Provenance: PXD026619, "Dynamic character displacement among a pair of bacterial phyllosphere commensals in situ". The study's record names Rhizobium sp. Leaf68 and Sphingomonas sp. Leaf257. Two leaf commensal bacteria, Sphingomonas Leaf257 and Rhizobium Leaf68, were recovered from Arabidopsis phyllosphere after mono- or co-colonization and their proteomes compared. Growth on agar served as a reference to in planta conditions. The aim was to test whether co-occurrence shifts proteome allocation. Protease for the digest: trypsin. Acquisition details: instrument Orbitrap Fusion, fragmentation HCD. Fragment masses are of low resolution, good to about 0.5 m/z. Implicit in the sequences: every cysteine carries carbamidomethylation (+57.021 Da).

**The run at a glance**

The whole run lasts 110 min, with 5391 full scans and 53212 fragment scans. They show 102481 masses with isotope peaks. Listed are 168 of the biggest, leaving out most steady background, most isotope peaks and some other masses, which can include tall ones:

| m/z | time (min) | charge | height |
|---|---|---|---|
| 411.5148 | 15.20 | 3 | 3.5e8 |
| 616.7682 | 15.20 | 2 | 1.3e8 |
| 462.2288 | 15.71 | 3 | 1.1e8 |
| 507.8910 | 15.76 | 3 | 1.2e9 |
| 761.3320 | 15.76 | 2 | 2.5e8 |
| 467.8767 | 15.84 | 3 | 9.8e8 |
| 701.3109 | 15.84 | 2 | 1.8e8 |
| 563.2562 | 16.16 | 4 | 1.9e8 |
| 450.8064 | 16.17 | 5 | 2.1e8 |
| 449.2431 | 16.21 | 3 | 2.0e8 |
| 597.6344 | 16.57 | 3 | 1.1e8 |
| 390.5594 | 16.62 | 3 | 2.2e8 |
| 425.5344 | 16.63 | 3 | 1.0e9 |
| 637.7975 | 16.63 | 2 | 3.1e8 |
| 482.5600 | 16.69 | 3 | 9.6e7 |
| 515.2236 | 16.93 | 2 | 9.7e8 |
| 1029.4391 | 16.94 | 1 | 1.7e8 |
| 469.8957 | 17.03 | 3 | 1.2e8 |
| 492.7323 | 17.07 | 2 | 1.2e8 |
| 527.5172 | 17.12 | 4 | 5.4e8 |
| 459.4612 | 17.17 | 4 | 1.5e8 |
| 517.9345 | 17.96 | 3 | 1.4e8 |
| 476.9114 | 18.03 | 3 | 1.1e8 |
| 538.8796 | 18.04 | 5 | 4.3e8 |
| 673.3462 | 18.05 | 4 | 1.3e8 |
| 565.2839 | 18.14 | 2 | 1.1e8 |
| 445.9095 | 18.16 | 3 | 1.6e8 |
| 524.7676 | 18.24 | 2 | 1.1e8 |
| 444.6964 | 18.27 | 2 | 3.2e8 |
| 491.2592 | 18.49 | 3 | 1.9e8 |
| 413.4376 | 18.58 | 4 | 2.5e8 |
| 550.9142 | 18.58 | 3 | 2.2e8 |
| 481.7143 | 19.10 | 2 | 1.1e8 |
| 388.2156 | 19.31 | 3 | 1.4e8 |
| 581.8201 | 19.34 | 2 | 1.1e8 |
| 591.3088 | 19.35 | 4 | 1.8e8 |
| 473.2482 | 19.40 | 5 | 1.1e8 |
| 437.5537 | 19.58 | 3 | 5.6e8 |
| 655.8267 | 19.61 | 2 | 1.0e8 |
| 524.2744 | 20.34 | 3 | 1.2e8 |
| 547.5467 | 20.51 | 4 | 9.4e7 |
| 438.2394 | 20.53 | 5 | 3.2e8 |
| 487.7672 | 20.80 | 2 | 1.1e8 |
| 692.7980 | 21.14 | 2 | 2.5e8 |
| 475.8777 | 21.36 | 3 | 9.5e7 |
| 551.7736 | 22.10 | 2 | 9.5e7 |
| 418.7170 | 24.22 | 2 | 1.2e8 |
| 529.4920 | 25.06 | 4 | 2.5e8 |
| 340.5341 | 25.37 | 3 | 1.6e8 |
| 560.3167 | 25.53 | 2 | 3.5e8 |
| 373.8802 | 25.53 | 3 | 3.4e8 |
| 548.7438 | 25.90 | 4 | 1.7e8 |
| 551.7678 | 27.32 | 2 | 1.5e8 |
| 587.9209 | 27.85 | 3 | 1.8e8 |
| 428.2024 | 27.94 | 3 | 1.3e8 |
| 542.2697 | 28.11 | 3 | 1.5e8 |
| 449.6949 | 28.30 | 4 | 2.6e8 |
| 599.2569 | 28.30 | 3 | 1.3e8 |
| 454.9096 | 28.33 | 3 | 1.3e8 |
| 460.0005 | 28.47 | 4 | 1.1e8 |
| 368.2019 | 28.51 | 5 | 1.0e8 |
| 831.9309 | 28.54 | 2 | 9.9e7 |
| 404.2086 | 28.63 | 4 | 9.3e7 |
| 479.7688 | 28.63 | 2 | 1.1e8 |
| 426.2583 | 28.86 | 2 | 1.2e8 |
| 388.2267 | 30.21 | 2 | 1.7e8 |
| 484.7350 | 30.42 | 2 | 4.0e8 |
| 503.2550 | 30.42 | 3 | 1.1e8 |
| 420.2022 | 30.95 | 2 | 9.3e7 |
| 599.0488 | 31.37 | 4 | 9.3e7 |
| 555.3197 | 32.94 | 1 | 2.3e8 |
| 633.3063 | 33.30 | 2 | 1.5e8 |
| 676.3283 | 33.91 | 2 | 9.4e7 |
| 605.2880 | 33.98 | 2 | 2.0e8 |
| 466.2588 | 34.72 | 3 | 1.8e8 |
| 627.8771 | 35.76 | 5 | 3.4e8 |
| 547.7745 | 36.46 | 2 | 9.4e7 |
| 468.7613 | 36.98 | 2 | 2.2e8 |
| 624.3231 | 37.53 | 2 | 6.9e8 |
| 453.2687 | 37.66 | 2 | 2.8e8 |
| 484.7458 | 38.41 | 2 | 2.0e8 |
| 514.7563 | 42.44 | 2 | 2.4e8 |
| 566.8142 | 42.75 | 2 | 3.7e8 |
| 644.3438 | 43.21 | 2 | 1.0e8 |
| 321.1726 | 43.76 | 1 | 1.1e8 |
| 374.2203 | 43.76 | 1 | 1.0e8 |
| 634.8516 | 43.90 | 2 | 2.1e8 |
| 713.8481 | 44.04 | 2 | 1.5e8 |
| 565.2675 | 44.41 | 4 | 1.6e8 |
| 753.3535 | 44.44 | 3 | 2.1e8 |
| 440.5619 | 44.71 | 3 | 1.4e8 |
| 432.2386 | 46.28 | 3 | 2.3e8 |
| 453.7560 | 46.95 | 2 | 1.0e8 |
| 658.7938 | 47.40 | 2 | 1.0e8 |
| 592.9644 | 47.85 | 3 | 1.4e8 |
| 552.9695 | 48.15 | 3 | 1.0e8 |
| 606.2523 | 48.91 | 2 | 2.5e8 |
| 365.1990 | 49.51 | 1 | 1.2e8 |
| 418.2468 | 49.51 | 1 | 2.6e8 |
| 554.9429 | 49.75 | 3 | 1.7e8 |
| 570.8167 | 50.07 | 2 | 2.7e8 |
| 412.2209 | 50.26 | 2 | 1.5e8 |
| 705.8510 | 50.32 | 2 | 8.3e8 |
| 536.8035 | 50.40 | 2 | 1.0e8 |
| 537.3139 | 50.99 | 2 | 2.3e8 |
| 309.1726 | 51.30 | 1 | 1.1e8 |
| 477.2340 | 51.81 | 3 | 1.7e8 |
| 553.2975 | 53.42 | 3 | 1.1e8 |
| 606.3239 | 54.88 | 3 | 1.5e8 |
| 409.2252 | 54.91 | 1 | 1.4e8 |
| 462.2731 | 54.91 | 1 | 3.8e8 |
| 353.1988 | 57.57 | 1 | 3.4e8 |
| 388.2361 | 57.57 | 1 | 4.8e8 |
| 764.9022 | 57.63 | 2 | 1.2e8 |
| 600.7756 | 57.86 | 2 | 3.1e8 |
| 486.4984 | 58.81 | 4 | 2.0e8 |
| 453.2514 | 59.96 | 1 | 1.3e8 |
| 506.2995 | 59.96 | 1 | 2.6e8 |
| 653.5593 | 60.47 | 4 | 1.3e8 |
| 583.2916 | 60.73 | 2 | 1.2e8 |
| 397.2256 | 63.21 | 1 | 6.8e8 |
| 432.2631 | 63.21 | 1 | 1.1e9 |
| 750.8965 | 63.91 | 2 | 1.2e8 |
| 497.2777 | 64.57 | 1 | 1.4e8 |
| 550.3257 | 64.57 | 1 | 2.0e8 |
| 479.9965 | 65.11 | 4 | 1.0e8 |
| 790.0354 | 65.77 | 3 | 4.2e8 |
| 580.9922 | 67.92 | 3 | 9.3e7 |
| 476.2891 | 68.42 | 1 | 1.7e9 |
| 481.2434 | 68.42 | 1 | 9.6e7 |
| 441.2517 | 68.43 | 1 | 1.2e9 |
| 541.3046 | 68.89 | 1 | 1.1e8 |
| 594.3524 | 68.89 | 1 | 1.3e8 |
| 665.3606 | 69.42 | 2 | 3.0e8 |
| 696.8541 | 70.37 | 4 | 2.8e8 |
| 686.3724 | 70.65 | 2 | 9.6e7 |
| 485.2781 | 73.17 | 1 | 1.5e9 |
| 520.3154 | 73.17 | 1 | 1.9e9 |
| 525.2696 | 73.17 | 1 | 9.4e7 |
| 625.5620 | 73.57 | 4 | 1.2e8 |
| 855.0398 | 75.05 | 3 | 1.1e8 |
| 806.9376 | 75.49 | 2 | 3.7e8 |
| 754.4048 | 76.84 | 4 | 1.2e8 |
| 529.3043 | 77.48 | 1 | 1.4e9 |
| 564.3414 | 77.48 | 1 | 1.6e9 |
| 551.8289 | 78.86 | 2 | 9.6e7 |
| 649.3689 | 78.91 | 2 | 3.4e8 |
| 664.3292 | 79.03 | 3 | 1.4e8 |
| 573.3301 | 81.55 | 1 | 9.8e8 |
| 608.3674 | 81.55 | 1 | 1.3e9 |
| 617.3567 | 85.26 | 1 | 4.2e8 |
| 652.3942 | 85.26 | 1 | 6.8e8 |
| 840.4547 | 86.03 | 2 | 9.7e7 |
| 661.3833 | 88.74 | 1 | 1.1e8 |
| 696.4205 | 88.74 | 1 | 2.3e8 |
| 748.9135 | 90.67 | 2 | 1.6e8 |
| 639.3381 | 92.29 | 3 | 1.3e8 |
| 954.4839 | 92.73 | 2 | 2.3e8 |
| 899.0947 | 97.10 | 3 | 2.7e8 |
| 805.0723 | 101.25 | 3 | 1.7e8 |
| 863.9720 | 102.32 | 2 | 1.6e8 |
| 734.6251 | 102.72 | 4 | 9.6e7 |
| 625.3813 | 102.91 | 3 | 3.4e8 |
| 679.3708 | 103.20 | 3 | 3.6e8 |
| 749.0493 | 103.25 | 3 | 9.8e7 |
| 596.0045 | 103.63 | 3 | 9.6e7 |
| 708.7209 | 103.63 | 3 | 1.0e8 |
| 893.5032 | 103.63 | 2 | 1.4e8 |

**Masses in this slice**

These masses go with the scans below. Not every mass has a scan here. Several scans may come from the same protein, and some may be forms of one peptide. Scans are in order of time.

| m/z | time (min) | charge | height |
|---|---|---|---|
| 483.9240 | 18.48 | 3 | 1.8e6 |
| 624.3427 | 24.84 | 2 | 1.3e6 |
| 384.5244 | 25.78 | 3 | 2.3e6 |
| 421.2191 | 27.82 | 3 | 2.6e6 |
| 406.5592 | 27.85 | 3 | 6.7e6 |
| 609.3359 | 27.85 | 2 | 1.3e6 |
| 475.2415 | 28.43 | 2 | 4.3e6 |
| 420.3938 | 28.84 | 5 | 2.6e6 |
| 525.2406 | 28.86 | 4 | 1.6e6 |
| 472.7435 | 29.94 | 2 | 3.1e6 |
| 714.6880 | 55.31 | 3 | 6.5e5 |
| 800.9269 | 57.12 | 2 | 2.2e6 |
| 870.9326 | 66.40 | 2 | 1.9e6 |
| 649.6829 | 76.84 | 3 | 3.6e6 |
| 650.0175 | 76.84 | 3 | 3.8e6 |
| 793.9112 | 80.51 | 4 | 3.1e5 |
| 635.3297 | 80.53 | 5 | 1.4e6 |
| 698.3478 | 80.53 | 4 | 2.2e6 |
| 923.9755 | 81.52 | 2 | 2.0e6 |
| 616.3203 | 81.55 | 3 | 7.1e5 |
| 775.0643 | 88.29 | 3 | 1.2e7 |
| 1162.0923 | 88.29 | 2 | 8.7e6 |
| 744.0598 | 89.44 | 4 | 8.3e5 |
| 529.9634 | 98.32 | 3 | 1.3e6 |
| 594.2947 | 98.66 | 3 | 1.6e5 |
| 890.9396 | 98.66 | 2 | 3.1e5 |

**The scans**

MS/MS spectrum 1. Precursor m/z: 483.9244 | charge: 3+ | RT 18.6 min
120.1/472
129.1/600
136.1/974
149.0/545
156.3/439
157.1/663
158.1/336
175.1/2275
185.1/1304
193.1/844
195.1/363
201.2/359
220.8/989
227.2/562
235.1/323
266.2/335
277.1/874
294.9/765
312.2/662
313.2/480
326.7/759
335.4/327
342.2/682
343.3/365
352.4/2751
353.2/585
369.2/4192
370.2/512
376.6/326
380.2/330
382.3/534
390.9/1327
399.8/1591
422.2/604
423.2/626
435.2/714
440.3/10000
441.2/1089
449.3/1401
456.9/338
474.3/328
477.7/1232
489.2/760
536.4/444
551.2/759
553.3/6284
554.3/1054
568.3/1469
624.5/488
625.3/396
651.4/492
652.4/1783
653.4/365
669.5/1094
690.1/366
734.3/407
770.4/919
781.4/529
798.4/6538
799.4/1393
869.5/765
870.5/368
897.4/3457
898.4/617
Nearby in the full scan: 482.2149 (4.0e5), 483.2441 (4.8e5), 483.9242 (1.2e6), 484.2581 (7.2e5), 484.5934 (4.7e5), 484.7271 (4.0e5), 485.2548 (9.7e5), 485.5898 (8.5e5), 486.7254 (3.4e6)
Identified fragments:
y1: 175.1
y2: 312.2
y3: 369.2
y3^2+: 185.1
y4: 440.3
y5: 553.3
y5^2+: 277.1
y6: 652.4
y7: 781.4
y12^2+: 690.1
b3: 342.2
b5: 568.3
b6: 669.5
b6^2+: 335.4
b7: 798.4
b7^2+: 399.8
b8: 897.4
b8^2+: 449.3
y4-NH3: 423.2
b6-H2O: 651.4
b7-H2O^2+ or y7^2+: 390.9
y3 isotope: 370.2
y4 isotope: 441.2
y5 isotope: 554.3
y6 isotope: 653.4
b7 isotope: 799.4
b8 isotope: 898.4
Possible sequences:
1. ANRPETEVIAGHR (0.99)
Protein: Metallophosphoesterase (NS258_01465, A0A147JDD6, Sphingomonas sanguinis)

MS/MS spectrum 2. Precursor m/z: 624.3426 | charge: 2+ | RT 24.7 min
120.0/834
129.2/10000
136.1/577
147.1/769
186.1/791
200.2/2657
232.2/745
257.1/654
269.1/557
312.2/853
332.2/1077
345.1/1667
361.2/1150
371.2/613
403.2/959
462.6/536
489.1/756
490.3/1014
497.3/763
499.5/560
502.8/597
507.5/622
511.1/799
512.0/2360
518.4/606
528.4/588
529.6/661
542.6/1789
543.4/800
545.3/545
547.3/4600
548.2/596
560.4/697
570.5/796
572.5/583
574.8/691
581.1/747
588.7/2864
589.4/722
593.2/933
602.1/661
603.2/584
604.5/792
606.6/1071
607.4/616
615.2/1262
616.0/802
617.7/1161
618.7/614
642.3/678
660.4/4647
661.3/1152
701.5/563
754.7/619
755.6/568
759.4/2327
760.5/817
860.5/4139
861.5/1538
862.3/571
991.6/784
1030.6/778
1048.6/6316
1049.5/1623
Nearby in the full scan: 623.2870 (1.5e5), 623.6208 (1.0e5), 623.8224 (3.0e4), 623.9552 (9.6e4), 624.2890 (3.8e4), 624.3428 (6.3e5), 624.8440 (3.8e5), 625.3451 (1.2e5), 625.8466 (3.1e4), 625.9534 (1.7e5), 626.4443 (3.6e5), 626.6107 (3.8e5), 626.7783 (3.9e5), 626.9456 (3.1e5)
Identified fragments: none
Possible sequences: unassigned

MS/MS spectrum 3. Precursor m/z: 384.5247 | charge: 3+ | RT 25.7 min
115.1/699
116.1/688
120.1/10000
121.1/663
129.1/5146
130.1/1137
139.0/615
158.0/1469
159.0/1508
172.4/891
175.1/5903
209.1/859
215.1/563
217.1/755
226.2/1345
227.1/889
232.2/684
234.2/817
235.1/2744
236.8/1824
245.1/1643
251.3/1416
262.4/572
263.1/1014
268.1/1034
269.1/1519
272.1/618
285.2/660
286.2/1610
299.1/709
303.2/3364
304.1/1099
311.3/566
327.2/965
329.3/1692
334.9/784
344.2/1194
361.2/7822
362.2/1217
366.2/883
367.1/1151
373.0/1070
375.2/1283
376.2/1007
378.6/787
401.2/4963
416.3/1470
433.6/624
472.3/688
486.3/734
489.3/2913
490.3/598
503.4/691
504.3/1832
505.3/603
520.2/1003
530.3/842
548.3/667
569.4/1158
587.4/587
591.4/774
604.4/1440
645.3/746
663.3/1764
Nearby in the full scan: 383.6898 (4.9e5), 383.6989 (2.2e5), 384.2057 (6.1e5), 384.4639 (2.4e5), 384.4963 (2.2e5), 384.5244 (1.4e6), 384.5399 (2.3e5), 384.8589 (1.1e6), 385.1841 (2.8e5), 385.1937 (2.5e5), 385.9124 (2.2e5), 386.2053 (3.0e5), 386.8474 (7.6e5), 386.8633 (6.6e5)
Identified fragments:
y1: 175.1
y2: 361.2
y3: 489.3
y4: 604.4
b2: 286.2
b3: 401.2
b4: 548.3
b5: 663.3
y2-NH3: 344.2
y3-NH3: 472.3
b2-NH3: 269.1
b4-H2O: 530.3
b5-H2O: 645.3
immonium F: 120.1
immonium W: 159.0
y2 isotope: 362.2
y3 isotope: 490.3
Possible sequences:
1. ERDFDKWR (0.99)
Protein: Carboxypeptidase Q (N4G62_16225, A0ABU5LUG5, Sphingomonas sanguinis)

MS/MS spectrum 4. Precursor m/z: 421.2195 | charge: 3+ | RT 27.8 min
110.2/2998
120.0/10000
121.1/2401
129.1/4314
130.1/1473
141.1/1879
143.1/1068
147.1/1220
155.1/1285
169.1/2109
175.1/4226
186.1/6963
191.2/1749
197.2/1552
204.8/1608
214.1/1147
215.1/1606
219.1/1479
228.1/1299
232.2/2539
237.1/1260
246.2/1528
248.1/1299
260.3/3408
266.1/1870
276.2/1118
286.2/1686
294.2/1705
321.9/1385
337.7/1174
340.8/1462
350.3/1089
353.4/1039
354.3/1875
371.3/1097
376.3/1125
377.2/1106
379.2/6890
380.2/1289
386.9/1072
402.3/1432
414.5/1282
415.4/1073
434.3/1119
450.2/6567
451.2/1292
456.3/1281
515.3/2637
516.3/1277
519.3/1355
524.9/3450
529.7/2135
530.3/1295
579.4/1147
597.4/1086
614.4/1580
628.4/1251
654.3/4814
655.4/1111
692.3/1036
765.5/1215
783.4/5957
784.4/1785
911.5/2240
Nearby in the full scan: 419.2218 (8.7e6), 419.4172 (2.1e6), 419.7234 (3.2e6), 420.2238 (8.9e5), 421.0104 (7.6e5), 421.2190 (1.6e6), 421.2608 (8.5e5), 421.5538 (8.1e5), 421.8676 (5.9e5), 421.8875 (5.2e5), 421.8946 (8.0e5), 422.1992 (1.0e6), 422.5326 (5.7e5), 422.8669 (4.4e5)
Identified fragments:
y1: 175.1
y2: 232.2
y3: 379.2
y4: 450.2
y5: 597.4
y6: 654.3
y7: 783.4
y8: 911.5
y8^2+: 456.3
y9^2+: 524.9
b2: 214.1
y2-NH3: 215.1
a2: 186.1
immonium H: 110.2
immonium F: 120.0
y3 isotope: 380.2
y4 isotope: 451.2
y6 isotope: 655.4
y7 isotope: 784.4
Possible sequences:
1. NVHKEGFAFGR (0.99)
Protein: Carboxypeptidase Q (N4G62_16225, A0ABU5LUG5, Sphingomonas sanguinis)

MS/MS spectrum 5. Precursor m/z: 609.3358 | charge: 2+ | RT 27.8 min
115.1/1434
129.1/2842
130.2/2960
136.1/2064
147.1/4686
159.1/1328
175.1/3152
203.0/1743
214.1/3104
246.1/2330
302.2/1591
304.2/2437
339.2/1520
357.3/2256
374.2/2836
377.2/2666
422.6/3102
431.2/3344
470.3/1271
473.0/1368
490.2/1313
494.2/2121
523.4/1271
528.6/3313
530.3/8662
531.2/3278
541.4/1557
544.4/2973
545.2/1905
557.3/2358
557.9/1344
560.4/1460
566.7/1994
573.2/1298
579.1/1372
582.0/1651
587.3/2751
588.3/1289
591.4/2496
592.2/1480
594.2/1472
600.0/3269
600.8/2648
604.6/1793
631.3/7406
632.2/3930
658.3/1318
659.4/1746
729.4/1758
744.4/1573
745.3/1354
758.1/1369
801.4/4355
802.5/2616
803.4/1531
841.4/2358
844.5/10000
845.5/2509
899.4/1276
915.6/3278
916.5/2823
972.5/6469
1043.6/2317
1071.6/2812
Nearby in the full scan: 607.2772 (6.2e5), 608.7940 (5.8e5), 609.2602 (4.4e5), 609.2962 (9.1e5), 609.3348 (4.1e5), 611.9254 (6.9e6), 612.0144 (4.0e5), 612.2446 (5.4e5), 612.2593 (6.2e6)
Identified fragments:
y1: 147.1
y2: 246.1
y3: 374.2
y5: 560.4
y7: 744.4
y8: 841.4
b3: 377.2
b6: 658.3
b7: 729.4
b8: 844.5
b9: 972.5
b10: 1071.6
y1-H2O: 129.1
y3-NH3: 357.3
b2-H2O: 203.0
a10: 1043.6
parent-H2O^2+: 600.0
b8 isotope: 845.5
Possible sequences:
1. YGRPAIADQVK (0.99)
Protein: Ferrochelatase (hemH, A0ABU5LUP9, Sphingomonas sanguinis)

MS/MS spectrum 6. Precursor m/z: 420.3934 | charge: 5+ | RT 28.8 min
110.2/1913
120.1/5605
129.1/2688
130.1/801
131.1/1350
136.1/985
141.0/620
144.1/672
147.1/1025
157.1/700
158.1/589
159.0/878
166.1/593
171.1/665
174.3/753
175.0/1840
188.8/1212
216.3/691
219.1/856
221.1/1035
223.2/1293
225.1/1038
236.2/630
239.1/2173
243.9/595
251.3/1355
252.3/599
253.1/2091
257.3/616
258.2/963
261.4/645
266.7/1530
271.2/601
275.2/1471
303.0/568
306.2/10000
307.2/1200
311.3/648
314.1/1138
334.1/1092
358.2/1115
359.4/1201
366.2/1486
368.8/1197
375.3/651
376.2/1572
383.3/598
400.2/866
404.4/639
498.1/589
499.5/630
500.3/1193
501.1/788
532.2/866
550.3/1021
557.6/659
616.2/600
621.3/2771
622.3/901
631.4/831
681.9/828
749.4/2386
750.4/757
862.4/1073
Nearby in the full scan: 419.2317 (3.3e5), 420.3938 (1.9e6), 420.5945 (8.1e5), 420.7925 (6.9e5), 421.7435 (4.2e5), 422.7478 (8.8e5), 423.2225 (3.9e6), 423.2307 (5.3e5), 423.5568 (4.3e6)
Identified fragments: none
Possible sequences: unidentified

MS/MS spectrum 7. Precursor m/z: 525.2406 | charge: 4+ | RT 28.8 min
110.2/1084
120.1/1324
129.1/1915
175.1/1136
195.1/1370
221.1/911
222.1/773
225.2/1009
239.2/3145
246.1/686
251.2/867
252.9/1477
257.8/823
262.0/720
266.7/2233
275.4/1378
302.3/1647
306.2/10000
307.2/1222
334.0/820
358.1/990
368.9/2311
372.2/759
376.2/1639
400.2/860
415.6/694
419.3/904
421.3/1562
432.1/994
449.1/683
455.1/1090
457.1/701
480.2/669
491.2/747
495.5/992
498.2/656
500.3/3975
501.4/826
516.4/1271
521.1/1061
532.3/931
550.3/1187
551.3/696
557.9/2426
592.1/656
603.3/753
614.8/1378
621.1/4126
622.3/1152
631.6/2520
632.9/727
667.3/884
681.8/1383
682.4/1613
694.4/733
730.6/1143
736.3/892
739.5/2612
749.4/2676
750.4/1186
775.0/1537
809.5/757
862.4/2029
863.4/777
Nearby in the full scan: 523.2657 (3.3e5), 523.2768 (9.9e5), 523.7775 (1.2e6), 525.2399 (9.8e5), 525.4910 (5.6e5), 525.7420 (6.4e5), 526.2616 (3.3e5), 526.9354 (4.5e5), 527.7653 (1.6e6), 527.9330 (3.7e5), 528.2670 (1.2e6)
Identified fragments: none
Possible sequences: not identified

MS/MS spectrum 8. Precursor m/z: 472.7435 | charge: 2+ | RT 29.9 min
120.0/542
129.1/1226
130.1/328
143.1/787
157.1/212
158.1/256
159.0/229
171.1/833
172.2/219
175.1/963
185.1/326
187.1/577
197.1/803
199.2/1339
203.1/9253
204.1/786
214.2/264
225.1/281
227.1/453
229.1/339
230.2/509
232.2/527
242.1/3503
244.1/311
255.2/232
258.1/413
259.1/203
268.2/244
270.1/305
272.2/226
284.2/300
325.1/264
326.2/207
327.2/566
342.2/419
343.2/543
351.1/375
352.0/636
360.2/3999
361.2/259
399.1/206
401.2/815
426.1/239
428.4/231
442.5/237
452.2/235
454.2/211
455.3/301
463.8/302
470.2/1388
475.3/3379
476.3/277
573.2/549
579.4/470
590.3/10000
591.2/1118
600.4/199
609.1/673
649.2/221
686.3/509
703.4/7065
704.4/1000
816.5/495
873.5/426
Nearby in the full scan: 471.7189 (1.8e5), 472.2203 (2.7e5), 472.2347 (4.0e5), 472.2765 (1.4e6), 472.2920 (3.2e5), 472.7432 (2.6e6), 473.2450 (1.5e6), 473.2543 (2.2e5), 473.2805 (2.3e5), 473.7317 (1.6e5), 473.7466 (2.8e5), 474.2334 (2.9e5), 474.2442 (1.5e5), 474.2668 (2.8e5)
Identified fragments:
y1: 175.1
y2: 232.2
y3: 360.2
y4: 475.3
y5: 590.3
y6: 703.4
y7: 816.5
y8: 873.5
b2: 129.1
b3: 242.1
b5: 470.2
y1-H2O: 157.1
y1-NH3: 158.1
y3-H2O: 342.2
y5-NH3: 573.2
y6-NH3: 686.3
b5-H2O: 452.2
y3 isotope: 361.2
y4 isotope: 476.3
y5 isotope: 591.2
y6 isotope: 704.4
Possible sequences:
1. AGLLDDQGR (0.99)
Protein: Fumarylacetoacetate hydrolase family protein (N4G62_07395, A0ABU5LPI4, Sphingomonas sanguinis)

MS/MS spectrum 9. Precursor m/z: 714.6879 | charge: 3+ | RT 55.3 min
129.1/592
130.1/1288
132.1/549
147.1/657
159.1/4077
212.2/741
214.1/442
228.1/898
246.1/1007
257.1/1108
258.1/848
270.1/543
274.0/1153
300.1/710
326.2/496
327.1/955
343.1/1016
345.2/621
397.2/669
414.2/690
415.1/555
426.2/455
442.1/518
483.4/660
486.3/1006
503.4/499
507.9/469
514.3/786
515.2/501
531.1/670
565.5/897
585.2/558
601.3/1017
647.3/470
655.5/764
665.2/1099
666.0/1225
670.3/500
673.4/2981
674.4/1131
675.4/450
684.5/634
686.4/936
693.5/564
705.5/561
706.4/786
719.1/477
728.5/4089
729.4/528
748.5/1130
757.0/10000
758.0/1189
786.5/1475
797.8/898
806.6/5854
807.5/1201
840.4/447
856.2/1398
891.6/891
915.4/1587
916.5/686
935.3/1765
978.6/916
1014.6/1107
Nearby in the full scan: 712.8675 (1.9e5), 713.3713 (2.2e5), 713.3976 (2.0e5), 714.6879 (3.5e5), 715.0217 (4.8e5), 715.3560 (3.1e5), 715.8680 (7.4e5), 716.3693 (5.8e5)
Identified fragments:
y1: 147.1
y6: 673.4
y7: 786.5
y8: 915.4
y9: 1014.6
y10^2+: 565.5
y13^2+: 728.5
y13^3+: 486.3
y14^2+: 757.0
y15^2+: 806.6
y16^2+: 856.2
y17^2+: 891.6
y18^2+: 935.3
y19^2+: 978.6
b2: 274.0
b5: 531.1
y1-H2O: 129.1
y1-NH3: 130.1
y3-H2O: 345.2
b3-H2O: 343.1
b4-H2O: 414.2
a2: 246.1
immonium W: 159.1
y6 isotope: 674.4
y8 isotope: 916.5
Possible sequences:
1. WSSAVVGPNDDVEIPRGSEK (0.99)
Protein: Fumarylacetoacetate hydrolase family protein (N4G62_07395, A0ABU5LPI4, Sphingomonas sanguinis)

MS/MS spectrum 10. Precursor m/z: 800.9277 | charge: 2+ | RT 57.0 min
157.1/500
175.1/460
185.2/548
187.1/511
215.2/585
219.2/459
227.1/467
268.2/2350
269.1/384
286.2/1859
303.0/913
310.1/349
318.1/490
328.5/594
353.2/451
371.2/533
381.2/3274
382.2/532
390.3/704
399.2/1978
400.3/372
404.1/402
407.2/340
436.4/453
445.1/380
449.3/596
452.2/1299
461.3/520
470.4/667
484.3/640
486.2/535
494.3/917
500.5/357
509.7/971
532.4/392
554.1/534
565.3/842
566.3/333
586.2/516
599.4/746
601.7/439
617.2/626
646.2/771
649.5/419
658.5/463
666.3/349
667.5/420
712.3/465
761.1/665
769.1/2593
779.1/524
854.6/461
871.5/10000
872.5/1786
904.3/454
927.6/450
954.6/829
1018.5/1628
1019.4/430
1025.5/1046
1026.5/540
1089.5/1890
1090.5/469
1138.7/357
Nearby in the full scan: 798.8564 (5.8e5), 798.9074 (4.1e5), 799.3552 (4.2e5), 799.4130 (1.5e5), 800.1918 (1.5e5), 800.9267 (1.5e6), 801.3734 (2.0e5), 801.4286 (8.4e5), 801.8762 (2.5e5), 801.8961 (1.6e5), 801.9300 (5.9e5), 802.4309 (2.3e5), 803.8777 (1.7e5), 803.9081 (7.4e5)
Identified fragments: none
Possible sequences: unidentified

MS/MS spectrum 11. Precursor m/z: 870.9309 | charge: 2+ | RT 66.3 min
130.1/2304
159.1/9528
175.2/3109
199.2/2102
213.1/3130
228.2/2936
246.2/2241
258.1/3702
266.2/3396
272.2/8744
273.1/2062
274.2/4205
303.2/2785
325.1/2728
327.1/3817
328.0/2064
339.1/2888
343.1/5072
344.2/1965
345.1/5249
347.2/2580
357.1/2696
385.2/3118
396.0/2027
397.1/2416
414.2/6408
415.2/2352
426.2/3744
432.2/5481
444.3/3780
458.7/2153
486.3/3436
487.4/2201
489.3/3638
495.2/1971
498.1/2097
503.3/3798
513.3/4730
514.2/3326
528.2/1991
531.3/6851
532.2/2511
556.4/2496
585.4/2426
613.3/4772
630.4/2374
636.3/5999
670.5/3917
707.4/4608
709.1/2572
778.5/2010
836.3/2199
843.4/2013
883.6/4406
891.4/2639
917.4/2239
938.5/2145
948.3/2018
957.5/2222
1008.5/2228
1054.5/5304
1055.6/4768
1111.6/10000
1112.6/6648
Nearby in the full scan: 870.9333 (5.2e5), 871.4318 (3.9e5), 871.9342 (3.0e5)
Compared with scan 9, the neutral mass is about 401.19 Da lighter. Shared peaks include scan 9's b2 and b5. Moved by the same mass, divided by the ion's charge: that scan's y6 to 272.2 (y2 here), y7 to 385.2 (y3 here), y9 to 613.3 (y5 here), y14^2+ to 556.4 (y10^2+ here).
Identified fragments:
y1: 175.2
y2: 272.2
y3: 385.2
y5: 613.3
y7: 843.4
y8: 957.5
y9: 1054.5
y10: 1111.6
y10^2+: 556.4
b2: 274.2
b4: 432.2
b5: 531.3
b6: 630.4
b3-H2O: 343.1
b4-H2O: 414.2
b5-H2O: 513.3
a2: 246.2
a5: 503.3
b4-H2O isotope: 415.2
b5 isotope: 532.2
y10 isotope: 1112.6
Possible sequences:
1. WSSAVVGPNDDVEIPR (0.98)
Protein: Fumarylacetoacetate hydrolase family protein (N4G62_07395, A0ABU5LPI4, Sphingomonas sanguinis)

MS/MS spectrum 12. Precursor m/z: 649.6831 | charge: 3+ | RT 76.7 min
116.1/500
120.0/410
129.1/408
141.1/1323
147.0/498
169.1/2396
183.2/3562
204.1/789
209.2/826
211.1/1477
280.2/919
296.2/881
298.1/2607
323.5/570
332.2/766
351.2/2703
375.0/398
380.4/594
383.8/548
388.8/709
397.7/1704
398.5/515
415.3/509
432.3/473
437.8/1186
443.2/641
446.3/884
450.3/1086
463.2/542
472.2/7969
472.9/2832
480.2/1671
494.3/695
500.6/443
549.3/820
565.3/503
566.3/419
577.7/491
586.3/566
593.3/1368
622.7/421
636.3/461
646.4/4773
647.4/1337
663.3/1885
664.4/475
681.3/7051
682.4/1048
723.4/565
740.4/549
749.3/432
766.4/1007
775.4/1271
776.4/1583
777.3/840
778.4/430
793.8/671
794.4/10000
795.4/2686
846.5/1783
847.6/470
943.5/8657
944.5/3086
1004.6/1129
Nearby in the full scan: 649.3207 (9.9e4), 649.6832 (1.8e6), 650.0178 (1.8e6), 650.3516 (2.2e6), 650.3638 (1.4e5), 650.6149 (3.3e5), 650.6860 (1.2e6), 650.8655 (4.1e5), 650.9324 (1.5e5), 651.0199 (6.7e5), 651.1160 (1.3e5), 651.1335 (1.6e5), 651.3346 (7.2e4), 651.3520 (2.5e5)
Identified fragments:
y1: 147.0
y2: 204.1
y4: 450.3
y5: 549.3
y6: 646.4
y7: 775.4
y8: 846.5
y9: 943.5
y9^2+: 472.2
b2: 209.2
b3: 280.2
b3^2+: 141.1
b5: 480.2
b7: 681.3
b8: 794.4
b8^2+: 397.7
b9^2+: 446.3
b10: 1004.6
b15^2+: 749.3
y1-H2O: 129.1
y4-H2O: 432.3
b7-H2O: 663.3
b8-H2O: 776.4
b15-H2O^2+: 740.4
a8: 766.4
y3 or b4: 351.2
immonium F: 120.0
y6 isotope: 647.4
b7-H2O isotope: 664.4
b7 isotope: 682.4
b8-H2O isotope: 777.3
b8 isotope: 795.4
y8 isotope: 847.6
y9 isotope: 944.5
Possible sequences:
1. AHAAESNLPIPAEPVVFGK (0.99)
Protein: Fumarylacetoacetate hydrolase family protein (N4G62_07395, A0ABU5LPI4, Sphingomonas sanguinis)

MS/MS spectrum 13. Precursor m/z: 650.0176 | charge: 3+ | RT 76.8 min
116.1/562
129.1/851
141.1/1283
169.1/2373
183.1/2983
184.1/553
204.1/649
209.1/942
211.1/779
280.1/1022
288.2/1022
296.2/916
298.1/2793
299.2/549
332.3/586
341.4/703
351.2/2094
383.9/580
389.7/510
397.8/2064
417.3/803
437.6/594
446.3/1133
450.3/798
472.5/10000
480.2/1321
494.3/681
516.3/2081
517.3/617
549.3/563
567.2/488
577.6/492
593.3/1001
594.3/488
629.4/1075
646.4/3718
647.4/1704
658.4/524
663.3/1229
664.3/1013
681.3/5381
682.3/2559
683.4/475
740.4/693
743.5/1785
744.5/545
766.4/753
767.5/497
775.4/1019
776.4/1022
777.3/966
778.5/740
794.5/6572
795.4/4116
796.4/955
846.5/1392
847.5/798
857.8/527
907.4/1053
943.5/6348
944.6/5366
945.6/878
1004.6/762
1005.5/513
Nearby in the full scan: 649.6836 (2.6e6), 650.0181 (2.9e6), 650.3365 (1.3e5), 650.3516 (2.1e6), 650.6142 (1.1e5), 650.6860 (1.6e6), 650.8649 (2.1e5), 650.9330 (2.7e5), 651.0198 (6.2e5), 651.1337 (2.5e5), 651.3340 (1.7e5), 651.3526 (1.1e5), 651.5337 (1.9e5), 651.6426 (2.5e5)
Identified fragments:
y2: 204.1
y4: 450.3
y6: 646.4
y7: 775.4
y8: 846.5
y9: 943.5
y9^2+: 472.5
y11^2+: 577.6
b2: 209.1
b3: 280.1
b5: 480.2
b6: 567.2
b7: 681.3
b7^2+: 341.4
b8: 794.5
b8^2+: 397.8
b9^2+: 446.3
b10: 1004.6
y1-H2O: 129.1
y6-NH3: 629.4
b7-H2O: 663.3
b8-H2O: 776.4
b15-H2O^2+: 740.4
a8: 766.4
b4 or y3: 351.2
y6 isotope: 647.4
b7 isotope: 682.3
b8 isotope: 795.4
y8 isotope: 847.5
b10 isotope: 1005.5
Possible sequences:
1. AHAAESNLPIPAEPVVFGK selected as M+1 (0.99)
Protein: Fumarylacetoacetate hydrolase family protein (N4G62_07395, A0ABU5LPI4, Sphingomonas sanguinis)

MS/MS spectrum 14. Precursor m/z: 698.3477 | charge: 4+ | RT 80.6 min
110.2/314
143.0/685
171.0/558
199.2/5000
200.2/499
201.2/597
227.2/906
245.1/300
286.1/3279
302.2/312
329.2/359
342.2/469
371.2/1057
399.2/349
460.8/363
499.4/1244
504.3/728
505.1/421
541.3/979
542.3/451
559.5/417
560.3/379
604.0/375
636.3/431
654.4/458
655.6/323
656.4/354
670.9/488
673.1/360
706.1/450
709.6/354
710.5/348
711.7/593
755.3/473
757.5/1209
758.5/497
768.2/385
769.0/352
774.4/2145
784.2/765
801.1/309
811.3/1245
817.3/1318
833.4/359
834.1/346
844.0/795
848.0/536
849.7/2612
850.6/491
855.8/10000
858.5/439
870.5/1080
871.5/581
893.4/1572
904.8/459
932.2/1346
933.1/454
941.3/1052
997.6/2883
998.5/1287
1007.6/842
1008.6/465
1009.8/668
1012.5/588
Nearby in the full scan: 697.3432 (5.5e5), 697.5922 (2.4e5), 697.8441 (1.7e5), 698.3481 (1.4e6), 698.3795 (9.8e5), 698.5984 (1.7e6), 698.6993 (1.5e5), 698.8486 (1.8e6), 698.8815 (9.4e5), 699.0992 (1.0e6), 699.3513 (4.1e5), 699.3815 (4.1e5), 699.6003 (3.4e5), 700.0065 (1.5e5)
Identified fragments:
y3: 329.2
y5: 541.3
y6: 656.4
y7: 757.5
y8: 870.5
y9: 1007.6
y9^2+: 504.3
y12^2+: 654.4
y15^2+: 833.4
y17^2+: 941.3
y21^3+: 774.4
y22^3+: 817.3
y23^3+: 855.8
b2: 227.2
b3: 342.2
b9: 997.6
b9^2+: 499.4
y17-H2O^2+: 932.2
a2: 199.2
y23-H2O^3+ or y23-NH3^3+: 849.7
b8-NH3 or y24^3+: 893.4
immonium H: 110.2
y5 isotope: 542.3
y7 isotope: 758.5
y8 isotope: 871.5
b9 isotope: 998.5
y9 isotope: 1008.6
Possible sequences:
1. LIDEGMNHSQVMQTAQHLTDVIGPR (0.99)
Protein: Carboxypeptidase Q (N4G62_16225, A0ABU5LUG5, Sphingomonas sanguinis)

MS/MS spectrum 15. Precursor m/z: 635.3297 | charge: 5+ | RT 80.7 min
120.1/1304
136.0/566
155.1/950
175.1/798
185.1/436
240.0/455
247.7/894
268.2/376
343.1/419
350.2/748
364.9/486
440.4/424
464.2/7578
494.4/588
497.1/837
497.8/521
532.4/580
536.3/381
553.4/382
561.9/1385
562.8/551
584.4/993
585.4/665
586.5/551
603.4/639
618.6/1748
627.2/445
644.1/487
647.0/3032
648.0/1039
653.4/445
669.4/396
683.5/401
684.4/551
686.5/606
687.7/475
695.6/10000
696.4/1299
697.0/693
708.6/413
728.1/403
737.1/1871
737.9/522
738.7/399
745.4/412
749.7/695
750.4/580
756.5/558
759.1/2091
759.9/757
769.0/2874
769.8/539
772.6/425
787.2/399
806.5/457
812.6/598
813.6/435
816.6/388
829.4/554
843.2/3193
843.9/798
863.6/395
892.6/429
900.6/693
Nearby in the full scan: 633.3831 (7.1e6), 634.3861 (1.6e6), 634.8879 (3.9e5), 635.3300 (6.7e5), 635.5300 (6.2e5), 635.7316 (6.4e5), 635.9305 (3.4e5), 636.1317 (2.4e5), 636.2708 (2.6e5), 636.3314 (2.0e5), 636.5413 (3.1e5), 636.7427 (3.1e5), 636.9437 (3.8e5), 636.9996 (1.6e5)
Identified fragments:
y1: 175.1
y3^2+: 247.7
y9^2+: 561.9
y10^2+: 618.6
y12^2+: 695.6
y21^3+: 769.0
b3: 350.2
b5: 536.3
b7: 756.5
b14^2+: 759.1
b16^2+: 843.2
b17^2+: 892.6
b19^3+ or y11^2+: 647.0
immonium F: 120.1
immonium Y: 136.0
Possible sequences:
1. LVHGEGYLFGRGETPAVPGIELAAEDYRR (0.99)
Protein: Carboxypeptidase Q (N4G62_16225, A0ABU5LUG5, Sphingomonas sanguinis)

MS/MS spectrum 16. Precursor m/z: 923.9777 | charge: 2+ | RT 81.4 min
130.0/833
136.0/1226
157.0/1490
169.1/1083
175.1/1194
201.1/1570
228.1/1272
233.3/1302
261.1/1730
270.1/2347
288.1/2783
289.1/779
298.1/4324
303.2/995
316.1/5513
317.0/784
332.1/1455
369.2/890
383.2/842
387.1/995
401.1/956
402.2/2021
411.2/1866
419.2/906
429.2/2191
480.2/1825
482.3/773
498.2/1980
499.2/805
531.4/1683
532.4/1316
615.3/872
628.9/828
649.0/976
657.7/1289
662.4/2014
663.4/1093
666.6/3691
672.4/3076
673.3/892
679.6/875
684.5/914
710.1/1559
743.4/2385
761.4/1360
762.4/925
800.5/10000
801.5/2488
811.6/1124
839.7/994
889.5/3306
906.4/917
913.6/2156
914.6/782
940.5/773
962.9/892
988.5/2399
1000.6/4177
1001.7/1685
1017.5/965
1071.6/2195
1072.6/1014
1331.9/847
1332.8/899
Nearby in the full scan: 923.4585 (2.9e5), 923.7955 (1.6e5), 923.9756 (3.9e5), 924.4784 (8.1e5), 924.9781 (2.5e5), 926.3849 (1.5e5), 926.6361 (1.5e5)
Identified fragments:
y1: 175.1
y2: 303.2
y3: 402.2
y5: 615.3
y6: 672.4
y7: 743.4
y8: 800.5
y9: 913.6
y10: 1000.6
y11: 1071.6
y13^2+: 666.6
y14^2+: 710.1
b2: 316.1
b3: 429.2
y1-H2O: 157.0
b2-H2O: 298.1
b3-H2O: 411.2
b4-H2O: 498.2
a2: 288.1
a3: 401.1
a8: 906.4
immonium Y: 136.0
b4-H2O isotope: 499.2
y6 isotope: 673.3
y8 isotope: 801.5
y9 isotope: 914.6
y10 isotope: 1001.7
y11 isotope: 1072.6
Possible sequences:
1. EWLSPYASLGAGNVVQR (0.99)
Protein: Carboxypeptidase Q (N4G62_16225, A0ABU5LUG5, Sphingomonas sanguinis)

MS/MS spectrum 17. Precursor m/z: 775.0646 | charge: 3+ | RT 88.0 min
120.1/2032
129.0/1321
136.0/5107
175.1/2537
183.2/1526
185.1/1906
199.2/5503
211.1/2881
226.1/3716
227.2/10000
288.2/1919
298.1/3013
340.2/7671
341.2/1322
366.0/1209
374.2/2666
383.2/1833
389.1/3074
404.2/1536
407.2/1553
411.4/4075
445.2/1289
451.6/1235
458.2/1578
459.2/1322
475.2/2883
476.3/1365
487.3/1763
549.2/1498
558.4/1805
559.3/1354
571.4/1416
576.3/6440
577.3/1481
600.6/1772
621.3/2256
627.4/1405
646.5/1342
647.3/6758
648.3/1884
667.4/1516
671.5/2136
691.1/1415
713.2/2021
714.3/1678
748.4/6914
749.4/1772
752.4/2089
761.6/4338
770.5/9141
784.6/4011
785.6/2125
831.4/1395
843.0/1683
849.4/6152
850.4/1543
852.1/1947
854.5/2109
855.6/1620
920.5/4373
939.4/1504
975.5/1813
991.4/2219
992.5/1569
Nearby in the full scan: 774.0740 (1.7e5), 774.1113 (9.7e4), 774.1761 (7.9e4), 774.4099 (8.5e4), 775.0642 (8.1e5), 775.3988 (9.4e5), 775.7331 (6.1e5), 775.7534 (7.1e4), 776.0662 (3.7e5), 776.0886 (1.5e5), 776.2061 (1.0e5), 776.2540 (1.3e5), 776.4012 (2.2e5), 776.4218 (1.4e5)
Identified fragments:
y1: 175.1
y3: 404.2
y4: 475.2
y5: 576.3
y6: 647.3
y7: 748.4
y8: 849.4
y9: 920.5
y10: 991.4
y14^2+: 770.5
y15^2+: 852.1
b2: 227.2
b3: 340.2
b4: 411.4
b7: 784.6
y4-NH3: 458.2
y8-H2O: 831.4
a2: 199.2
immonium Y: 136.0
y5 isotope: 577.3
y6 isotope: 648.3
y7 isotope: 749.4
b7 isotope: 785.6
y8 isotope: 850.4
Possible sequences:
1. ILLAPLYPQYCAATTATANDR (0.99)
Protein: Ferrochelatase (hemH, A0ABU5LUP9, Sphingomonas sanguinis)

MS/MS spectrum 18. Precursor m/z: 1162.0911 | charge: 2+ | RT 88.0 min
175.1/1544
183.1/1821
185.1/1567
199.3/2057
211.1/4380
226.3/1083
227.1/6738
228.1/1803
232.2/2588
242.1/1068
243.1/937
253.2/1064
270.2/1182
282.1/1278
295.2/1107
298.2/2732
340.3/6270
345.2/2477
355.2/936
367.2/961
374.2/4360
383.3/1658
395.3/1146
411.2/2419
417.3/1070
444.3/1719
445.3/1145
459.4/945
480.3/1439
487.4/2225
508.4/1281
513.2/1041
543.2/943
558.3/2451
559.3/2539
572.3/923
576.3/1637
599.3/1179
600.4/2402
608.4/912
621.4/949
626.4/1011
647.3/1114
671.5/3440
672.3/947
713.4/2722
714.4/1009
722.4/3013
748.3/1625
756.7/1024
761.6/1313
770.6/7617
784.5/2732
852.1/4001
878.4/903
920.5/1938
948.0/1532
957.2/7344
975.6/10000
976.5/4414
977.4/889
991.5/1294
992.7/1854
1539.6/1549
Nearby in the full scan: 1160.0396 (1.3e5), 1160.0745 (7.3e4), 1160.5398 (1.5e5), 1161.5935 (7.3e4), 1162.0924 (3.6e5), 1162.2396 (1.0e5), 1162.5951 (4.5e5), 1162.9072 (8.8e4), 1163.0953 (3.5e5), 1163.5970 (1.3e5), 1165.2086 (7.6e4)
Same neutral mass as scan 17, in a different charge state and at about the same time. The peaks in common include that scan's y1, y5, y6, y7, y9, y10, y14^2+ and y15^2+.
Identified fragments:
y1: 175.1
y5: 576.3
y6: 647.3
y7: 748.3
y9: 920.5
y10: 991.5
y14: 1539.6
y14^2+: 770.6
y15^2+: 852.1
y17^2+: 957.2
b2: 227.1
b3: 340.3
b4: 411.2
b5: 508.4
b6: 621.4
b7: 784.5
y5-H2O: 558.3
y5-NH3: 559.3
a2: 199.3
a4: 383.3
a5: 480.3
y18^2+ or b9-NH3: 992.7
Possible sequences:
1. ILLAPLYPQYCAATTATANDR (0.99)
Protein: Ferrochelatase (hemH, A0ABU5LUP9, Sphingomonas sanguinis)

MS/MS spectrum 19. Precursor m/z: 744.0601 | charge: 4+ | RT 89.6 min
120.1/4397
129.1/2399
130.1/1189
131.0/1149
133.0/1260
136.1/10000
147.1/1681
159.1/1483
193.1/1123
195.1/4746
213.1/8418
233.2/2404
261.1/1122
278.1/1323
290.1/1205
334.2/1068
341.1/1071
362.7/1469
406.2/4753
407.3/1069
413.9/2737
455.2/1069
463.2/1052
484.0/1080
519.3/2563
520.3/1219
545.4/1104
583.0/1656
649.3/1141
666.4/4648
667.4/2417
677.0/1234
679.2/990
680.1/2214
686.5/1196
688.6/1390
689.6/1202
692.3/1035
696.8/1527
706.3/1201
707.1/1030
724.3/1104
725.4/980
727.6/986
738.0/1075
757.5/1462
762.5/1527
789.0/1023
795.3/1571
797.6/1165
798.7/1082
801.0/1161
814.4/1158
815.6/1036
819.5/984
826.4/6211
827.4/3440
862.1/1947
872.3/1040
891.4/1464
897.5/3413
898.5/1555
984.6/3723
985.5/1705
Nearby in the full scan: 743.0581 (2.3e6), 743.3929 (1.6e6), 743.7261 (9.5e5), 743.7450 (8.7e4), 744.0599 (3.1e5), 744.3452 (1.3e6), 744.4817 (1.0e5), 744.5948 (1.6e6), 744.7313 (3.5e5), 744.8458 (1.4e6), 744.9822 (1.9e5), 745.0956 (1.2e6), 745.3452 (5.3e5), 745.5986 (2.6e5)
Identified fragments: none
Possible sequences: unknown

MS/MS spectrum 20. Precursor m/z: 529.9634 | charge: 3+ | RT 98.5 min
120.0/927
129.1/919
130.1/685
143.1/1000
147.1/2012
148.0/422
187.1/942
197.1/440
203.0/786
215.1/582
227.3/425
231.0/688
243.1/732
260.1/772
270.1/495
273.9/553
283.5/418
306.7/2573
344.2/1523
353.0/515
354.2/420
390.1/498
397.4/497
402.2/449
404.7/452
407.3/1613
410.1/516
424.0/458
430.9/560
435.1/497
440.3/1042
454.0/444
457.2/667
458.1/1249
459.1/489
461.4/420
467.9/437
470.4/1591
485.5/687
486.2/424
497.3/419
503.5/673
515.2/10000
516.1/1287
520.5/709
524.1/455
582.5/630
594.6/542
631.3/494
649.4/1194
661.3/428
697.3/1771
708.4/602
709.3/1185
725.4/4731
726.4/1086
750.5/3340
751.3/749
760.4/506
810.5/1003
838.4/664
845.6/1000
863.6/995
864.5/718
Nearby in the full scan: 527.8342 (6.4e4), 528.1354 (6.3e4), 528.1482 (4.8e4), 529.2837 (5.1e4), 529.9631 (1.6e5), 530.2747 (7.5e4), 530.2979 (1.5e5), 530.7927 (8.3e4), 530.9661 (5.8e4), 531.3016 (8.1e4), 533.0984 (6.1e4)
Identified fragments: none
Possible sequences: no peptide assigned

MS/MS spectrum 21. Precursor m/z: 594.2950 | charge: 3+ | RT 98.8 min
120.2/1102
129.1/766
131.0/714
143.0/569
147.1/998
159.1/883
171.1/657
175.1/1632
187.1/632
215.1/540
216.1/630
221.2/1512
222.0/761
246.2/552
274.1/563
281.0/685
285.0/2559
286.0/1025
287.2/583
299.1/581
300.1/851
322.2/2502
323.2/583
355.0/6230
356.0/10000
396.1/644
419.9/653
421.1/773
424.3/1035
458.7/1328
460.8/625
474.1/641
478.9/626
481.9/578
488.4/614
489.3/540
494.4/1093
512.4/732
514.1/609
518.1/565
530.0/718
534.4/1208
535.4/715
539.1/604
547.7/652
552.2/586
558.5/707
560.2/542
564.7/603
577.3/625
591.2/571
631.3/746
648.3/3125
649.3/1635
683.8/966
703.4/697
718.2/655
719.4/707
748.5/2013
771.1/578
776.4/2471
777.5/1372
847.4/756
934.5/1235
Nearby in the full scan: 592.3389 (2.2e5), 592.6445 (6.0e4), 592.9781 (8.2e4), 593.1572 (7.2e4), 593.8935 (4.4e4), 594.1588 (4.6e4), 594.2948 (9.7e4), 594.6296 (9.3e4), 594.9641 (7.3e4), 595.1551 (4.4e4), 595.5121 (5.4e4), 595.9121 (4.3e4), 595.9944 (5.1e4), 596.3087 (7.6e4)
Identified fragments:
y1: 175.1
y2: 322.2
y6: 648.3
y7: 719.4
y8: 776.4
y9^2+: 424.3
b2: 274.1
b6: 748.5
b9-H2O^2+: 494.4
a2: 246.2
y10-H2O^2+ or b8-H2O^2+: 458.7
y4 or b4: 534.4
y10 or b8: 934.5
immonium F: 120.2
y8 isotope: 777.5
Possible sequences:
1. CLFLDVVSAGAGGPDFR (0.99)
Protein: Metallophosphoesterase (NS258_01465, A0A147JDD6, Sphingomonas sanguinis)

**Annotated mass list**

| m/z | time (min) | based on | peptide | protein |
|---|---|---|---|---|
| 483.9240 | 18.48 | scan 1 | ANRPETEVIAGHR | Metallophosphoesterase (A0A147JDD6) |
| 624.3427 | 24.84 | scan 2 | unassigned | - |
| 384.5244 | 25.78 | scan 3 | ERDFDKWR | Carboxypeptidase Q (A0ABU5LUG5) |
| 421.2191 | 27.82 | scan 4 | NVHKEGFAFGR | Carboxypeptidase Q (A0ABU5LUG5) |
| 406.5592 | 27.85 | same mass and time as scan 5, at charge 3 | YGRPAIADQVK | hemH |
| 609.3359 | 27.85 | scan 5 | YGRPAIADQVK | hemH |
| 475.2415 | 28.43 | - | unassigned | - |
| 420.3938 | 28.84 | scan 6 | unassigned | - |
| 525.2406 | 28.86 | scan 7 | unassigned | - |
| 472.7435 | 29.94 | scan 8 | AGLLDDQGR | Fumarylacetoacetate hydrolase family protein (A0ABU5LPI4) |
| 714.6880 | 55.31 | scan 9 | WSSAVVGPNDDVEIPRGSEK | Fumarylacetoacetate hydrolase family protein (A0ABU5LPI4) |
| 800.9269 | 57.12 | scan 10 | unassigned | - |
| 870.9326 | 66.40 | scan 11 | WSSAVVGPNDDVEIPR | Fumarylacetoacetate hydrolase family protein (A0ABU5LPI4) |
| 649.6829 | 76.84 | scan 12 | AHAAESNLPIPAEPVVFGK | Fumarylacetoacetate hydrolase family protein (A0ABU5LPI4) |
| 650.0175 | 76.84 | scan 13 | AHAAESNLPIPAEPVVFGK selected as M+1 | Fumarylacetoacetate hydrolase family protein (A0ABU5LPI4) |
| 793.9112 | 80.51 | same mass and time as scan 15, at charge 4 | LVHGEGYLFGRGETPAVPGIELAAEDYRR | Carboxypeptidase Q (A0ABU5LUG5) |
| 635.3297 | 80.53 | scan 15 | LVHGEGYLFGRGETPAVPGIELAAEDYRR | Carboxypeptidase Q (A0ABU5LUG5) |
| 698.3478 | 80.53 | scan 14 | LIDEGMNHSQVMQTAQHLTDVIGPR | Carboxypeptidase Q (A0ABU5LUG5) |
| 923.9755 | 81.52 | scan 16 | EWLSPYASLGAGNVVQR | Carboxypeptidase Q (A0ABU5LUG5) |
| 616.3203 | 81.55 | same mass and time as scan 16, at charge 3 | EWLSPYASLGAGNVVQR | Carboxypeptidase Q (A0ABU5LUG5) |
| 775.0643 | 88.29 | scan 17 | ILLAPLYPQYCAATTATANDR | hemH |
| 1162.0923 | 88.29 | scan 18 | ILLAPLYPQYCAATTATANDR | hemH |
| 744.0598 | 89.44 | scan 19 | unassigned | - |
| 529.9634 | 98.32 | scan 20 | unassigned | - |
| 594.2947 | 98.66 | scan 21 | CLFLDVVSAGAGGPDFR | Metallophosphoesterase (A0A147JDD6) |
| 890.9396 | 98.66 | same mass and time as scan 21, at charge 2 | CLFLDVVSAGAGGPDFR | Metallophosphoesterase (A0A147JDD6) |

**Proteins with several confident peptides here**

- Scans 1 and 21: 2 peptides of Metallophosphoesterase (NS258_01465, A0A147JDD6, Sphingomonas sanguinis). These scans cover residues 96-125 of its 368 residues.
- Scans 3, 4, 14, 15 and 16: 5 peptides of Carboxypeptidase Q (N4G62_16225, A0ABU5LUG5, Sphingomonas sanguinis). These scans cover residues 31-55, 80-90, 136-143, 226-254 and 430-446 of its 536 residues.
- Scans 5, 17 and 18: 2 peptides of Ferrochelatase (hemH, A0ABU5LUP9, Sphingomonas sanguinis). These scans cover residues 111-121 and 131-151 of its 337 residues.
- Scans 8, 9, 11, 12 and 13: 4 peptides of Fumarylacetoacetate hydrolase family protein (N4G62_07395, A0ABU5LPI4, Sphingomonas sanguinis). These scans cover residues 14-22 and 82-120 of its 281 residues.